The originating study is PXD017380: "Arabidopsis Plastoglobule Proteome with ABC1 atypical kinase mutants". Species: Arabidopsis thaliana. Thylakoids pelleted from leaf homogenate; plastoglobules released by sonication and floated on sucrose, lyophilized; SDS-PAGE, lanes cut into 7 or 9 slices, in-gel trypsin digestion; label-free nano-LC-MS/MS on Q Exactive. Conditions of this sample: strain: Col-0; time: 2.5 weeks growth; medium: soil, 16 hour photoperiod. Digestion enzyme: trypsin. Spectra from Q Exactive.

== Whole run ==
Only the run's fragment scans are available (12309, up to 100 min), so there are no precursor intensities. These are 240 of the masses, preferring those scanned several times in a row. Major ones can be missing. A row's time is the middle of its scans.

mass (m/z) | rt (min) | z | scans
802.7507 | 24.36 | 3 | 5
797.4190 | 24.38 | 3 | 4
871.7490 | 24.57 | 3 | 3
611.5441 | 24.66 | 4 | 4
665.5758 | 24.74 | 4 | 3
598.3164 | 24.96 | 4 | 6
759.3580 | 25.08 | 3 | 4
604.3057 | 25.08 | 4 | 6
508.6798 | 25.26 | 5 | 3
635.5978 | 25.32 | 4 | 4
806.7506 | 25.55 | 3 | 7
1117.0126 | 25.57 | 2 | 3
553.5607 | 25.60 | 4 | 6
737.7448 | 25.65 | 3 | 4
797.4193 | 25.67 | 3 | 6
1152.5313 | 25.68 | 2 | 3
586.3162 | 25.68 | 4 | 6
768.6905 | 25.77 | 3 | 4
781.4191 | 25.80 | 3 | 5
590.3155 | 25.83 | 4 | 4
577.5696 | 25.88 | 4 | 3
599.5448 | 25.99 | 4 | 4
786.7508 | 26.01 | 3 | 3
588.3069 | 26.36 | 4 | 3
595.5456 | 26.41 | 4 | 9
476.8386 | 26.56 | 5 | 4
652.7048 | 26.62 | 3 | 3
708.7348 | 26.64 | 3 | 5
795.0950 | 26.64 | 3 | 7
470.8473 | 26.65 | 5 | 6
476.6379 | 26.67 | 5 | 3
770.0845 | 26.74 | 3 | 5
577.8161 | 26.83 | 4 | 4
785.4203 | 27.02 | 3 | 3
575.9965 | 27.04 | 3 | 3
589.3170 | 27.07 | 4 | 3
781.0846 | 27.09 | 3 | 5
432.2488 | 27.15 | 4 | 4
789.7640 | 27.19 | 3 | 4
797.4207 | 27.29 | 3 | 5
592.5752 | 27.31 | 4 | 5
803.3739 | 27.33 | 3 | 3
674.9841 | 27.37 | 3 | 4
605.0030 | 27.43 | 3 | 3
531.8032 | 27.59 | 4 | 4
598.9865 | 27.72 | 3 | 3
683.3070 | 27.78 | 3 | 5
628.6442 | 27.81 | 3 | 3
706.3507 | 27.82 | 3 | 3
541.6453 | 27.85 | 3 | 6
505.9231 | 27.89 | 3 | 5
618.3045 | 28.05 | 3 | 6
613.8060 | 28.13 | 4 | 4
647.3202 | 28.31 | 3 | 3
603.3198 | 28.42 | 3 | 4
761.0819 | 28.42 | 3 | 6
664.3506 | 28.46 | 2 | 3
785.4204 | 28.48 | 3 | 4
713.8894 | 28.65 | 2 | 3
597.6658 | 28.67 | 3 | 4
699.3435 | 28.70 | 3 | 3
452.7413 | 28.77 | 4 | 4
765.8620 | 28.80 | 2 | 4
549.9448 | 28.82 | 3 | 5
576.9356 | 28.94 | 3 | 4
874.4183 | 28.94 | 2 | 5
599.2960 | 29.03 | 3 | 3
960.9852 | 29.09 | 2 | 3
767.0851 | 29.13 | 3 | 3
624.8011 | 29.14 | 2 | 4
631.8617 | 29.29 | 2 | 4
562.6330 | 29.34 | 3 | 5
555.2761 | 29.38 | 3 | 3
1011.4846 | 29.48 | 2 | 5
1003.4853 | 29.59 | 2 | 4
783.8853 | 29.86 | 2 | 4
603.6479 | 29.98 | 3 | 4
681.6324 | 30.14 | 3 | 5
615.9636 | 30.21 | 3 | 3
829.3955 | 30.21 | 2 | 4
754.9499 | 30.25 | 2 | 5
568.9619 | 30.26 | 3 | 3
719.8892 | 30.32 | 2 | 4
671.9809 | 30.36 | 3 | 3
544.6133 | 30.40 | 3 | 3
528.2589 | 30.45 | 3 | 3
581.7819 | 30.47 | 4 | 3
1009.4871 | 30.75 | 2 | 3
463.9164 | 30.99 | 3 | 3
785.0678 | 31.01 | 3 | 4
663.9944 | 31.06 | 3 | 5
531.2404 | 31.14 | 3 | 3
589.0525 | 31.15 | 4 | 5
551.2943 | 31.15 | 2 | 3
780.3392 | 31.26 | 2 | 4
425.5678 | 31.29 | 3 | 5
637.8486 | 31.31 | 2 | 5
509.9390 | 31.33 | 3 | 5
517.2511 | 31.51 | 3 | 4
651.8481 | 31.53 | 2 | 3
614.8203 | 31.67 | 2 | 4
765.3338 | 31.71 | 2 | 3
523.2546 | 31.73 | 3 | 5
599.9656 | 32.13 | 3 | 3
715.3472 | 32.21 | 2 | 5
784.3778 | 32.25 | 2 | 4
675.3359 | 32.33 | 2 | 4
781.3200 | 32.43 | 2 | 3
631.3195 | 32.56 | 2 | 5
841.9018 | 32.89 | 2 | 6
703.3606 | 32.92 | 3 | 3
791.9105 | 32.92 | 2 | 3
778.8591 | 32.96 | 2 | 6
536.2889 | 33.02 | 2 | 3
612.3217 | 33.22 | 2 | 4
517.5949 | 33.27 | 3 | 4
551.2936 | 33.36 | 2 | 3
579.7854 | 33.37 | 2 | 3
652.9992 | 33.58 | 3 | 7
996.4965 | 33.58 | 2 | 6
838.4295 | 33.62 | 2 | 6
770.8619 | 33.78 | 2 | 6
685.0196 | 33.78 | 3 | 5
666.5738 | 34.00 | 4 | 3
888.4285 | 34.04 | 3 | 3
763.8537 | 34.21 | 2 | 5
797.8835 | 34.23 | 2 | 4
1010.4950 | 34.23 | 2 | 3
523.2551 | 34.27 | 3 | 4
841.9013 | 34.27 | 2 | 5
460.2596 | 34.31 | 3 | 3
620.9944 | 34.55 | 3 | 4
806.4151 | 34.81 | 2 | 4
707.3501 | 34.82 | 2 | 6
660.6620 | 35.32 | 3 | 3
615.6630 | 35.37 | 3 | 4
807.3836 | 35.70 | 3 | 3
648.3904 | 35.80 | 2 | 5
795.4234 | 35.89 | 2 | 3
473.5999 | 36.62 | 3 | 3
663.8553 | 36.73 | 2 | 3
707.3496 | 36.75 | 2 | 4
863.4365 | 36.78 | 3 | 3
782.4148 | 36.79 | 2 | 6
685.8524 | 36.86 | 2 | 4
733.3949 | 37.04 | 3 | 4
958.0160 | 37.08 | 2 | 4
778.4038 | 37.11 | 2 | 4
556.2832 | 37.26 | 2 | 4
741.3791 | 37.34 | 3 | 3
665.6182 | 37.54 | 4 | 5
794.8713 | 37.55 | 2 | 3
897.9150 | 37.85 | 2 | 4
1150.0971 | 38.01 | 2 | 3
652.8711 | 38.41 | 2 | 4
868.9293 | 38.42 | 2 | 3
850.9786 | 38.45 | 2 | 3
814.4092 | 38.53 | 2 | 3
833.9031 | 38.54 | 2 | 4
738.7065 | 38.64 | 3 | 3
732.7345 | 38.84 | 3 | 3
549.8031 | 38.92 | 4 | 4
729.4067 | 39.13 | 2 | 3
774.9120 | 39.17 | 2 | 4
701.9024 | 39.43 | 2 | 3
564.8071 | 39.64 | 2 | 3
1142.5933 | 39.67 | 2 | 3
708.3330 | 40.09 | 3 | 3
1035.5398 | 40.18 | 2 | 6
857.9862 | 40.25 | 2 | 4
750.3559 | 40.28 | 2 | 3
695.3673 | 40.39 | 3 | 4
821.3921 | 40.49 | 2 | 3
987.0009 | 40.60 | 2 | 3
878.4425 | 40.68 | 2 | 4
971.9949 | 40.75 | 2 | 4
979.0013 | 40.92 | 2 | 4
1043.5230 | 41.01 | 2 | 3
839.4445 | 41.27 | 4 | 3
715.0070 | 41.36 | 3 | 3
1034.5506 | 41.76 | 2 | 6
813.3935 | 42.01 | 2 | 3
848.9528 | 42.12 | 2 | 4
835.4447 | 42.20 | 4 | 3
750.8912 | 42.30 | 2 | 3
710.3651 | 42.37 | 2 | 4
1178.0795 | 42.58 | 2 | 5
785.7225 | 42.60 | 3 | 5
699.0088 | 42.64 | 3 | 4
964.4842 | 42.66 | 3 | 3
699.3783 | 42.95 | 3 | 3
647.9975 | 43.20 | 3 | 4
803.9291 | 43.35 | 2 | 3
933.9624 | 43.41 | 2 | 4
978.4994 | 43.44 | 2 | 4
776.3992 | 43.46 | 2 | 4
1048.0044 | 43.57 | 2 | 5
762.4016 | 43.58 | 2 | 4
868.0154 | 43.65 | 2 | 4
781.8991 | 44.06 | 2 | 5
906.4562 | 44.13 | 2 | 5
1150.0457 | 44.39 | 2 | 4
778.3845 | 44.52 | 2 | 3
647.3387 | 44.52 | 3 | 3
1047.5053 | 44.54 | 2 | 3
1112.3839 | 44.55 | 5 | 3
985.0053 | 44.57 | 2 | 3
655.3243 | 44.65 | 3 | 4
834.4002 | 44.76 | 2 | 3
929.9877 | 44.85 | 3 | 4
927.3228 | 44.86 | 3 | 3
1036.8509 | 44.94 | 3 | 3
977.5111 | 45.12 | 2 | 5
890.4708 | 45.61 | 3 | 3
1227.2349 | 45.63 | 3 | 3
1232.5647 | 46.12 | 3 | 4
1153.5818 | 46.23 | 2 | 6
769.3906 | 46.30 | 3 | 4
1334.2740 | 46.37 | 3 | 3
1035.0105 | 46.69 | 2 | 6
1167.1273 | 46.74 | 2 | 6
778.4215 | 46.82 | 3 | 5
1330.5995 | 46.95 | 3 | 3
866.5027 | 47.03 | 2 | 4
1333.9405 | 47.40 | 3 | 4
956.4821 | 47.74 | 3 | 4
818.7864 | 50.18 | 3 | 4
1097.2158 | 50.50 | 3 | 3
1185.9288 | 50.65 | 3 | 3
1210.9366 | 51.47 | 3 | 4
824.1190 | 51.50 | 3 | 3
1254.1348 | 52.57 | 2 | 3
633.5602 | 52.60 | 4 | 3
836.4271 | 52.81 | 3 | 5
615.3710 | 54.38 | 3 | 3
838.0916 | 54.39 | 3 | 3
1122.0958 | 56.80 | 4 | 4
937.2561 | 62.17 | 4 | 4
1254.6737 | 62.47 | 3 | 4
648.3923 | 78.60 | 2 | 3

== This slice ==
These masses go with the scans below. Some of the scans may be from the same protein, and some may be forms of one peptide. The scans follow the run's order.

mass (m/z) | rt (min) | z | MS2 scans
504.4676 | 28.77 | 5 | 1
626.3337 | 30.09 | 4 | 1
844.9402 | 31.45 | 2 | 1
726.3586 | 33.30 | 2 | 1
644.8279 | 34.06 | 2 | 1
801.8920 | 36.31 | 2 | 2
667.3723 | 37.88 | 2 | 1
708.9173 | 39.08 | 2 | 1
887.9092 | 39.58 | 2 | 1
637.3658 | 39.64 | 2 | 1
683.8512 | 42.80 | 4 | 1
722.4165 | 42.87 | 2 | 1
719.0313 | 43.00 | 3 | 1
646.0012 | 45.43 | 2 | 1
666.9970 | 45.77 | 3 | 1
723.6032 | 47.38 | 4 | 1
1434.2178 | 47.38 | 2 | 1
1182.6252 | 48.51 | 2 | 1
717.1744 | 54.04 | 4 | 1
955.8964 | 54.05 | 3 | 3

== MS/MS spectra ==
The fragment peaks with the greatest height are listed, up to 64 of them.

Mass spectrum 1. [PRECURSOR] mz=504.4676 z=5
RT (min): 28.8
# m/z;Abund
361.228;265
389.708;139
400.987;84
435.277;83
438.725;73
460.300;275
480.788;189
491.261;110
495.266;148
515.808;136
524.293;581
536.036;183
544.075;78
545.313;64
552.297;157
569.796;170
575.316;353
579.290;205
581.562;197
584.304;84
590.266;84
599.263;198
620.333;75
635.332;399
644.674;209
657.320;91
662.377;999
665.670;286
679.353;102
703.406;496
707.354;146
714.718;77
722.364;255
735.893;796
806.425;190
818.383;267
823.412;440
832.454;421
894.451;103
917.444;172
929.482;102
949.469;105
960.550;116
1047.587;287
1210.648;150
What it could be:
1. IEAPIHSSNVM[Oxidation]LYSKEKDVVSR (prob. 99%)
Assigned peaks: 524.293 (y9²⁺) | 575.316 (y5) | 662.377 (y11²⁺) | 665.670 (y17³⁺) | 703.406 (y6) | 735.893 (y12²⁺) | 832.454 (y7) | 929.482 (y16²⁺) | 949.469 (b9) | 960.550 (y8) | 1047.587 (y9) | 1210.648 (y10)

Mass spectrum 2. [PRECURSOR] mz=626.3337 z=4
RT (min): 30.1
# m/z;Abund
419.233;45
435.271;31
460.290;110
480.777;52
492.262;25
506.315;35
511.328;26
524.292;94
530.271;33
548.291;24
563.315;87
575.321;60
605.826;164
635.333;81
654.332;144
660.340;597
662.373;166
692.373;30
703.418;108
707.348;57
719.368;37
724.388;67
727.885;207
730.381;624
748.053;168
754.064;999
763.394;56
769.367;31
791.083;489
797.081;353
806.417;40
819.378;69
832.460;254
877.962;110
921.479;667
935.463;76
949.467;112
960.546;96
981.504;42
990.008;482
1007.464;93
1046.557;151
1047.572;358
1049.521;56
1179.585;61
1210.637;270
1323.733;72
Relative to scan 1, this peptide measures about 16.00 Da lighter. Shared peaks include scan 1's y5, y6, y7, y8, y9, y9²⁺, y10 and y11²⁺. Moved by the same mass, divided by the ion's charge: scan 1's y12²⁺ to 727.885, y16²⁺ to 921.479, y17³⁺ to 660.340.
What it could be:
1. IEAPIHSSNVMLYSKEKDVVSR (prob. 99%)
Assigned peaks: 460.290 (y4) | 480.777 (y8²⁺) | 524.292 (y9²⁺) | 575.321 (y5) | 605.826 (y10²⁺) | 660.340 (y17³⁺) | 662.373 (y11²⁺) | 703.418 (y6) | 719.368 (b13-H2O²⁺) | 727.885 (y12²⁺) | 730.381 (y19³⁺) | 754.064 (y20³⁺) | 797.081 (y21³⁺) | 832.460 (y7) | 877.962 (y15²⁺) | 921.479 (y16²⁺) | 949.467 (b9) | 960.546 (y8) | 981.504 (y17-NH3²⁺) | 990.008 (y17²⁺) | 1046.557 (y18²⁺) | 1047.572 (y9) | 1179.585 (b11) | 1210.637 (y10) | 1323.733 (y11)

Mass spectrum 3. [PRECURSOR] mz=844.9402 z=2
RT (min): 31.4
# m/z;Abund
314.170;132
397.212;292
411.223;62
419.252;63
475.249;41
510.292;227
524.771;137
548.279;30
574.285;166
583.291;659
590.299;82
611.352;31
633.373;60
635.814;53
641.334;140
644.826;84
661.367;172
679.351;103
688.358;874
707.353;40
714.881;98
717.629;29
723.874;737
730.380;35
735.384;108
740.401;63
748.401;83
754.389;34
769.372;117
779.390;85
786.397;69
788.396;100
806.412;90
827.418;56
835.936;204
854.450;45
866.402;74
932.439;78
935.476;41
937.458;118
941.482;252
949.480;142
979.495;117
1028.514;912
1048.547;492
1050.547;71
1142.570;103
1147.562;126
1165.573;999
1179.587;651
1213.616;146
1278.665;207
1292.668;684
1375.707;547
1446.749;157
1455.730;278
Relative to scan 2, the neutral mass is about 813.44 Da lighter. Shared peaks include that scan's b9 and b11. Shifted by that mass, divided by the ion's charge: that scan's y11 to 510.292 (y4 here), y17²⁺ to 583.291 (y10²⁺ here).
What it could be:
1. IEAPIHSSNVMLYSK (prob. 99%)
Assigned peaks: 314.170 (b3) | 397.212 (y3) | 411.223 (b4) | 475.249 (b9²⁺) | 510.292 (y4) | 524.771 (b10²⁺) | 574.285 (y10-H2O²⁺) | 583.291 (y10²⁺) | 590.299 (b11²⁺) | 633.373 (a6) | 641.334 (y5) | 661.367 (b6) | 679.351 (y12-H2O²⁺) | 688.358 (y12²⁺) | 714.881 (y13-H2O²⁺) | 723.874 (y13²⁺) | 730.380 (b7-H2O) | 740.401 (y6) | 748.401 (b7) | 779.390 (y14-H2O²⁺) | 788.396 (y14²⁺) | 835.936 (precursor-H2O²⁺) | 854.450 (y7) | 932.439 (b9-NH3) | 941.482 (y8) | 949.480 (b9) | 1028.514 (y9) | 1048.547 (b10) | 1147.562 (y10-H2O) | 1165.573 (y10) | 1179.587 (b11) | 1278.665 (y11) | 1292.668 (b12) | 1375.707 (y12) | 1446.749 (y13) | 1455.730 (b13)

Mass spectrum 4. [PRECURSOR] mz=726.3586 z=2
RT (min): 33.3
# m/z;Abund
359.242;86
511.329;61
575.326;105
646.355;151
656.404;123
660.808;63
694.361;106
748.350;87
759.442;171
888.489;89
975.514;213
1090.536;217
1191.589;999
What it could be:
1. IM[Oxidation]TDSELATDLAR (prob. 99%)
Assigned peaks: 359.242 (y3) | 575.326 (y5) | 646.355 (y6) | 660.808 (y12-H2O²⁺) | 694.361 (precursor-CH4SO²⁺) | 759.442 (y7) | 888.489 (y8) | 975.514 (y9) | 1090.536 (y10) | 1191.589 (y11)

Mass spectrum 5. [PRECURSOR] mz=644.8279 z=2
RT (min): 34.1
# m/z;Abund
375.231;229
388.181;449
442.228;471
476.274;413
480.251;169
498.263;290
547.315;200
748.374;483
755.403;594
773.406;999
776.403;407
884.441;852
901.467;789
What it could be:
1. [Gln->pyro-Glu]-QYIQEPATVEK (prob. 99%)
Assigned peaks: 375.231 (y3) | 388.181 (b3) | 442.228 (y8-H2O²⁺) | 476.274 (y4) | 547.315 (y5) | 755.403 (y7-H2O) | 773.406 (y7) | 884.441 (y8-NH3) | 901.467 (y8)

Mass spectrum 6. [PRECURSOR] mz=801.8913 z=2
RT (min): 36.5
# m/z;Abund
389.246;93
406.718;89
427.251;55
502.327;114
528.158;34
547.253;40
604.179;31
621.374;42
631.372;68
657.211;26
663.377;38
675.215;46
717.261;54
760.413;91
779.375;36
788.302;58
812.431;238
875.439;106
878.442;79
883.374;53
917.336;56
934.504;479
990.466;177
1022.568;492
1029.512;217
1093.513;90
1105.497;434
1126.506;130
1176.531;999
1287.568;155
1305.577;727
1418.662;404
What it could be:
1. AILEADDDEELLEK (prob. 99%)
Assigned peaks: 389.246 (y3) | 502.327 (y4) | 631.372 (y5) | 760.413 (y6) | 875.439 (y7) | 990.466 (y8) | 1105.497 (y9) | 1176.531 (y10) | 1287.568 (y11-H2O) | 1305.577 (y11) | 1418.662 (y12)

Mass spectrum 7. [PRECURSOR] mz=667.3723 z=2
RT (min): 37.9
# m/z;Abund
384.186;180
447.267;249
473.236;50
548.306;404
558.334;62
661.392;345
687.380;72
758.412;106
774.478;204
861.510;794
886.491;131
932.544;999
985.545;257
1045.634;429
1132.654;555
What it could be:
1. NSSLASLITSVNK (prob. 99%)
Assigned peaks: 384.186 (b4-H2O) | 473.236 (b5) | 548.306 (y5) | 661.392 (y6) | 774.478 (y7) | 861.510 (y8) | 932.544 (y9) | 1045.634 (y10) | 1132.654 (y11)

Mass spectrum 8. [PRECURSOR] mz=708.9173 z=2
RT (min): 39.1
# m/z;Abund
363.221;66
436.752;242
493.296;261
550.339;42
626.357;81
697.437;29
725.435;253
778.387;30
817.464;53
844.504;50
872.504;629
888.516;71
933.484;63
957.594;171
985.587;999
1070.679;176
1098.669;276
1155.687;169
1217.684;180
What it could be:
1. RPVATTVFLIGTAA (prob. 90%)
Assigned peaks: 363.221 (b7²⁺) | 436.752 (b8²⁺) | 493.296 (b9²⁺) | 626.357 (b6) | 697.437 (a7) | 725.435 (b7) | 844.504 (a8) | 872.504 (b8) | 957.594 (a9) | 985.587 (b9) | 1070.679 (a10) | 1098.669 (b10) | 1155.687 (b11)

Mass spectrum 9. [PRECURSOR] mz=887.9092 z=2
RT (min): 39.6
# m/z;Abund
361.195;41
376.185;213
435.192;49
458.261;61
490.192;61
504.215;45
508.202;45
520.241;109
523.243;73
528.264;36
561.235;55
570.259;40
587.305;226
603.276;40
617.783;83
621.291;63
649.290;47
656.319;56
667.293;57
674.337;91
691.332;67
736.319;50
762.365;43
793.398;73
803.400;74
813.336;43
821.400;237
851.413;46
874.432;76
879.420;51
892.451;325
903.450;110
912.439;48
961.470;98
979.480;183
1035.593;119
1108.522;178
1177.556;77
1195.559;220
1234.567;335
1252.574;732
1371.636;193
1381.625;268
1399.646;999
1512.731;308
What it could be:
1. SKELESFASESGFLDE (prob. 99%)
Assigned peaks: 435.192 (int(ESFA)) | 458.261 (b4) | 523.243 (y4) | 587.305 (b5) | 617.783 (b12-H2O²⁺) | 649.290 (y6-H2O) | 656.319 (b6-H2O) | 667.293 (y6) | 674.337 (b6) | 691.332 (b13-H2O²⁺) | 803.400 (b7-H2O) | 821.400 (b7) | 874.432 (b8-H2O) | 892.451 (b8) | 961.470 (b9-H2O) | 979.480 (b9) | 1108.522 (b10) | 1177.556 (b11-H2O) | 1195.559 (b11) | 1234.567 (b12-H2O) | 1252.574 (b12) | 1381.625 (b13-H2O) | 1399.646 (b13) | 1512.731 (b14)

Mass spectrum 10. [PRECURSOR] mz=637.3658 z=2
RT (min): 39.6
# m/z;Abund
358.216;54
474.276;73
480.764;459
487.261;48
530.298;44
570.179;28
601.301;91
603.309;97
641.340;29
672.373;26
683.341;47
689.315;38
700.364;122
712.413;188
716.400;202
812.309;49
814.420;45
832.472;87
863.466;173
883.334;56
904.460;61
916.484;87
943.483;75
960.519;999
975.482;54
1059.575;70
What it could be:
1. LTVPFLENVNK (prob. 99%)
Assigned peaks: 358.216 (int(PFL)) | 474.276 (y4) | 480.764 (y8²⁺) | 530.298 (y9²⁺) | 601.301 (int(PFLEN)) | 603.309 (y5) | 716.400 (y6) | 863.466 (y7) | 943.483 (y8-NH3) | 960.519 (y8) | 1059.575 (y9)

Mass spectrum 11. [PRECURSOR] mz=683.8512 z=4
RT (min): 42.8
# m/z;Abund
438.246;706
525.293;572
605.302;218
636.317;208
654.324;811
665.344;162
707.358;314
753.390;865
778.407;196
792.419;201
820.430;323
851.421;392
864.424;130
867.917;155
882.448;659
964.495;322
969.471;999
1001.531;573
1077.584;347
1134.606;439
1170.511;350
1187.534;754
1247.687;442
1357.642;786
What it could be:
1. AGGIGEVM[Oxidation]PAHILLGIW[Dioxidation]SEVESPGHK (prob. 40%)
Assigned peaks: 438.246 (y4) | 636.317 (y6-H2O) | 654.324 (y6) | 753.390 (y7) | 792.419 (y14²⁺) | 864.424 (y8-H2O) | 882.448 (y8) | 969.471 (y9) | 1001.531 (y18²⁺) | 1170.511 (y10-NH3) | 1187.534 (y10) | 1357.642 (y12)

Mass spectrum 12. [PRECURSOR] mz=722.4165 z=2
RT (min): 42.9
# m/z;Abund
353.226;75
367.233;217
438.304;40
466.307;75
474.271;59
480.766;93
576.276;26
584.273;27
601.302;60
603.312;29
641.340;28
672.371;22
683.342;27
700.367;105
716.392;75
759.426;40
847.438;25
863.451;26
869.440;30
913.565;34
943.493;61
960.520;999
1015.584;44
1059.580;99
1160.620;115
Against scan 10, this peptide measures about 170.10 Da heavier. Recurring here: that scan's y4, y5, y6, y7, y8, y8²⁺ and y9.
What it could be:
1. GLLTVPFLENVNK (prob. 99%)
Assigned peaks: 367.233 (b4-H2O) | 466.307 (b5-H2O) | 474.271 (y4) | 480.766 (y8²⁺) | 601.302 (int(PFLEN)) | 603.312 (y5) | 700.367 (int(PFLENV)) | 716.392 (y6) | 863.451 (y7) | 943.493 (y8-NH3) | 960.520 (y8) | 1059.580 (y9) | 1160.620 (y10)

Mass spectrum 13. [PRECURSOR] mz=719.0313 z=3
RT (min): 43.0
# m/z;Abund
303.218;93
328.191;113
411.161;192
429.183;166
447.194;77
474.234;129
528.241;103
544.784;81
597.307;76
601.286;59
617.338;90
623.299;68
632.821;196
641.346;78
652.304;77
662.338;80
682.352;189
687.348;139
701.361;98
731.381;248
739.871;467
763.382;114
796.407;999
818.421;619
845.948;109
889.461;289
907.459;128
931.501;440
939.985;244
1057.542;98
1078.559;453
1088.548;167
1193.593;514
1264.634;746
What it could be:
1. EFTSVIDVADFLSNGQEKR (prob. 99%)
Assigned peaks: 303.218 (y2) | 447.194 (b4-H2O) | 597.307 (y10²⁺) | 617.338 (y5) | 632.821 (y11²⁺) | 682.352 (y12²⁺) | 731.381 (y6) | 739.871 (y13²⁺) | 796.407 (y14²⁺) | 818.421 (y7) | 845.948 (y15²⁺) | 889.461 (y16²⁺) | 931.501 (y8) | 939.985 (y17²⁺) | 1078.559 (y9) | 1193.593 (y10) | 1264.634 (y11)

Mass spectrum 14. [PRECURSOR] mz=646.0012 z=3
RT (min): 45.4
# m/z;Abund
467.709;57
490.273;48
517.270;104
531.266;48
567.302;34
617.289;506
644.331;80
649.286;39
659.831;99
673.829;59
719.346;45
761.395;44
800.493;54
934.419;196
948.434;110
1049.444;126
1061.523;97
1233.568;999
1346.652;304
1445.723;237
What it could be: unknown

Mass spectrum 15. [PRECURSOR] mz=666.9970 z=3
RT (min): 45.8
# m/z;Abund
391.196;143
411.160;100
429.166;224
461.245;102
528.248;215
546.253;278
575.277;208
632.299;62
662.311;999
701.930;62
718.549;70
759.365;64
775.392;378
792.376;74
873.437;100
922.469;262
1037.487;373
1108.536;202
Compared with scan 13, the neutral mass is about 156.10 Da lighter. Moved by the same mass: scan 13's y6 to 575.277 (y5 here), y7 to 662.311 (y6 here), y8 to 775.392 (y7 here), y9 to 922.469 (y8 here), y10 to 1037.487 (y9 here).
What it could be:
1. EFTSVIDVADFLSNGQEK (prob. 90%)
Assigned peaks: 546.253 (b5-H2O) | 575.277 (y5) | 662.311 (y6) | 775.392 (y7) | 792.376 (b7) | 873.437 (b8-H2O) | 922.469 (y8) | 1037.487 (y9) | 1108.536 (y10)

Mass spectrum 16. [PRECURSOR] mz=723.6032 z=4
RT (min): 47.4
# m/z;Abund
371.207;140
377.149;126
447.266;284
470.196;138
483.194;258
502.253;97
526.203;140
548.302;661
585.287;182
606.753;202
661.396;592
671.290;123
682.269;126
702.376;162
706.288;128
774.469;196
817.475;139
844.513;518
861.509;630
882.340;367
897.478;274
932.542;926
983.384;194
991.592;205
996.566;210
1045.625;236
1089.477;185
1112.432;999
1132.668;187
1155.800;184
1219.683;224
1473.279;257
What it could be:
1. LSTSPEENTEVEAFNSSLASLITSVNK, carrying an aluminium ion in place of three protons (+23.958 Da) at an undetermined site (prob. 40%)
Assigned peaks: 548.302 (y5) | 661.396 (y6) | 774.469 (y7) | 861.509 (y8) | 882.340 (b8) | 932.542 (y9) | 983.384 (b9) | 1045.625 (y10) | 1112.432 (b10) | 1132.668 (y11) | 1219.683 (y12)

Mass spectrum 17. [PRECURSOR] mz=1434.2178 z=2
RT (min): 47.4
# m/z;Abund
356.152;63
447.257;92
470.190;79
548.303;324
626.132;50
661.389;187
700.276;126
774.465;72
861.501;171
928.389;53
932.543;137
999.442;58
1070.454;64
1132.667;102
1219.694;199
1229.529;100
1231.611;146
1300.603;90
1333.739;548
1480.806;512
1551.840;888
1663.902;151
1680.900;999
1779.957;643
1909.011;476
Compared with scan 7, this peptide measures about 1533.69 Da heavier. Shared peaks include scan 7's y5, y6, y7, y8, y9 and y11.
What it could be:
1. LSTSPEENTEVEAFNSSLASLITSVNK (prob. 99%)
Assigned peaks: 447.257 (y4) | 470.190 (int(PEEN)) | 548.303 (y5) | 661.389 (y6) | 700.276 (int(PEENTE)) | 774.465 (y7) | 861.501 (y8) | 932.543 (y9) | 1132.667 (y11) | 1219.694 (y12) | 1231.611 (y23-NH3²⁺) | 1333.739 (y13) | 1480.806 (y14) | 1551.840 (y15) | 1680.900 (y16) | 1779.957 (y17) | 1909.011 (y18)

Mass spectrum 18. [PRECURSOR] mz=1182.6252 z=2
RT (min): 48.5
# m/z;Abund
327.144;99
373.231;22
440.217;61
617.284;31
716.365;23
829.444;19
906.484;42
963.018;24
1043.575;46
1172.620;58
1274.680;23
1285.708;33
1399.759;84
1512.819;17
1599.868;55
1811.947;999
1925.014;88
What it could be:
1. YYILPDSLNLETLLVEDTPR (prob. 99%)
Assigned peaks: 440.217 (b3) | 617.284 (y5) | 716.365 (y6) | 829.444 (y7) | 906.484 (y16²⁺) | 963.018 (y17²⁺) | 1043.575 (y9) | 1172.620 (y10) | 1285.708 (y11) | 1399.759 (y12) | 1512.819 (y13) | 1599.868 (y14) | 1811.947 (y16) | 1925.014 (y17)

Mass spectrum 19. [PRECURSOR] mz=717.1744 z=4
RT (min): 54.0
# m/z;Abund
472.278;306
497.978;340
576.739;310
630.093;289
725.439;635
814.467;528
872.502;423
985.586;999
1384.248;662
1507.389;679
Against scan 8, this peptide measures about 1448.85 Da heavier. The peaks in common include that scan's b7, b8 and b9.
What it could be:
1. RPVATTVFLIGTAAALWLGIGATLPIDK (prob. 60%)
Assigned peaks: 472.278 (y4) | 725.439 (b7) | 814.467 (y8) | 872.502 (b8) | 985.586 (b9)

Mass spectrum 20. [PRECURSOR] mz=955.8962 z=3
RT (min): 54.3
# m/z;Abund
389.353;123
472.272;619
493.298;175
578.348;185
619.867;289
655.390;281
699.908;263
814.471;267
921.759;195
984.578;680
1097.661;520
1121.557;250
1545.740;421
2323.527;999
What it could be:
1. RPVATTVFLIGTAAALWLGIGATLPIDK (prob. 90%)
Assigned peaks: 472.272 (y4) | 493.298 (b9²⁺) | 578.348 (b11²⁺) | 619.867 (b12-H2O²⁺) | 655.390 (b13-H2O²⁺) | 699.908 (b14²⁺) | 814.471 (y8) | 984.578 (y10) | 1097.661 (y11)

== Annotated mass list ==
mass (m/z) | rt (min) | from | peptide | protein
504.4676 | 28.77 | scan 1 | IEAPIHSSNVM[Oxidation]LYSKEKDVVSR | RPL24
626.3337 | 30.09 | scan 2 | IEAPIHSSNVMLYSKEKDVVSR | RPL24
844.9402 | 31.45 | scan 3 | IEAPIHSSNVMLYSK | RPL24
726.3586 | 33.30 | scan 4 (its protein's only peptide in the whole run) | IM[Oxidation]TDSELATDLAR | DUF7026 domain-containing protein (Q9FGE8) (rests on one peptide)
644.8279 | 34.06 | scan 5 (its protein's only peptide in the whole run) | [Gln->pyro-Glu]-QYIQEPATVEK | Mitochondrial ATP synthase subunit G protein (A0A5S9XWZ1) (rests on one peptide)
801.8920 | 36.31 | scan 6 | AILEADDDEELLEK | At4g02530
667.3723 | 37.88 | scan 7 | NSSLASLITSVNK | At4g02530
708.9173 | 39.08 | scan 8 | RPVATTVFLIGTAA | petD
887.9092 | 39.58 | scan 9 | SKELESFASESGFLDE | CLPT2
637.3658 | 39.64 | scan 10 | LTVPFLENVNK | petD
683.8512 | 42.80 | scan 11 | AGGIGEVM[Oxidation]PAHILLGIW[Dioxidation]SEVESPGHK (only a guess) | CLPT2, if the peptide is right
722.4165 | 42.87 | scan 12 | GLLTVPFLENVNK | petD
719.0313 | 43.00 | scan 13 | EFTSVIDVADFLSNGQEKR | At5g52970
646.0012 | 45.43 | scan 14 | unlabelled | -
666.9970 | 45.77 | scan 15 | EFTSVIDVADFLSNGQEK | At5g52970
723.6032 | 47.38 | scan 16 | LSTSPEENTEVEAFNSSLASLITSVNK plus an aluminium ion in place of three protons (+23.958 Da), site not determined (only a guess) | At4g02530, if the peptide is right
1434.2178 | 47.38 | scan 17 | LSTSPEENTEVEAFNSSLASLITSVNK | At4g02530
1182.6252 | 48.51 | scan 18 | YYILPDSLNLETLLVEDTPR | SMD1B (or a close relative)
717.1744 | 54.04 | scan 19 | RPVATTVFLIGTAAALWLGIGATLPIDK (uncertain) | petD, if the peptide is right
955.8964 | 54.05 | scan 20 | RPVATTVFLIGTAAALWLGIGATLPIDK | petD

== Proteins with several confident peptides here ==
- Scans 1, 2 and 3: 2 peptides of Large ribosomal subunit protein uL24c (RPL24, P92959). These scans cover residues 129-150 of its 198 residues.
- Scans 6, 7 and 17: 3 peptides of Thylakoid lumenal 16.5 kDa protein, chloroplastic (At4g02530, O22773). These scans cover residues 74-87 and 157-183 of its 216 residues. Scan 16 may belong here too.
- Scans 8, 10, 12 and 20: 4 peptides of Cytochrome b6-f complex subunit 4 (petD, P56774). These scans cover residues 107-119 and 126-153 of its 160 residues. Scan 19 may belong here too.
- Scans 13 and 15: 2 peptides of Thylakoid lumenal 15.0 kDa protein 2, chloroplastic (At5g52970, Q9LVV5). These scans cover residues 88-106 of its 223 residues.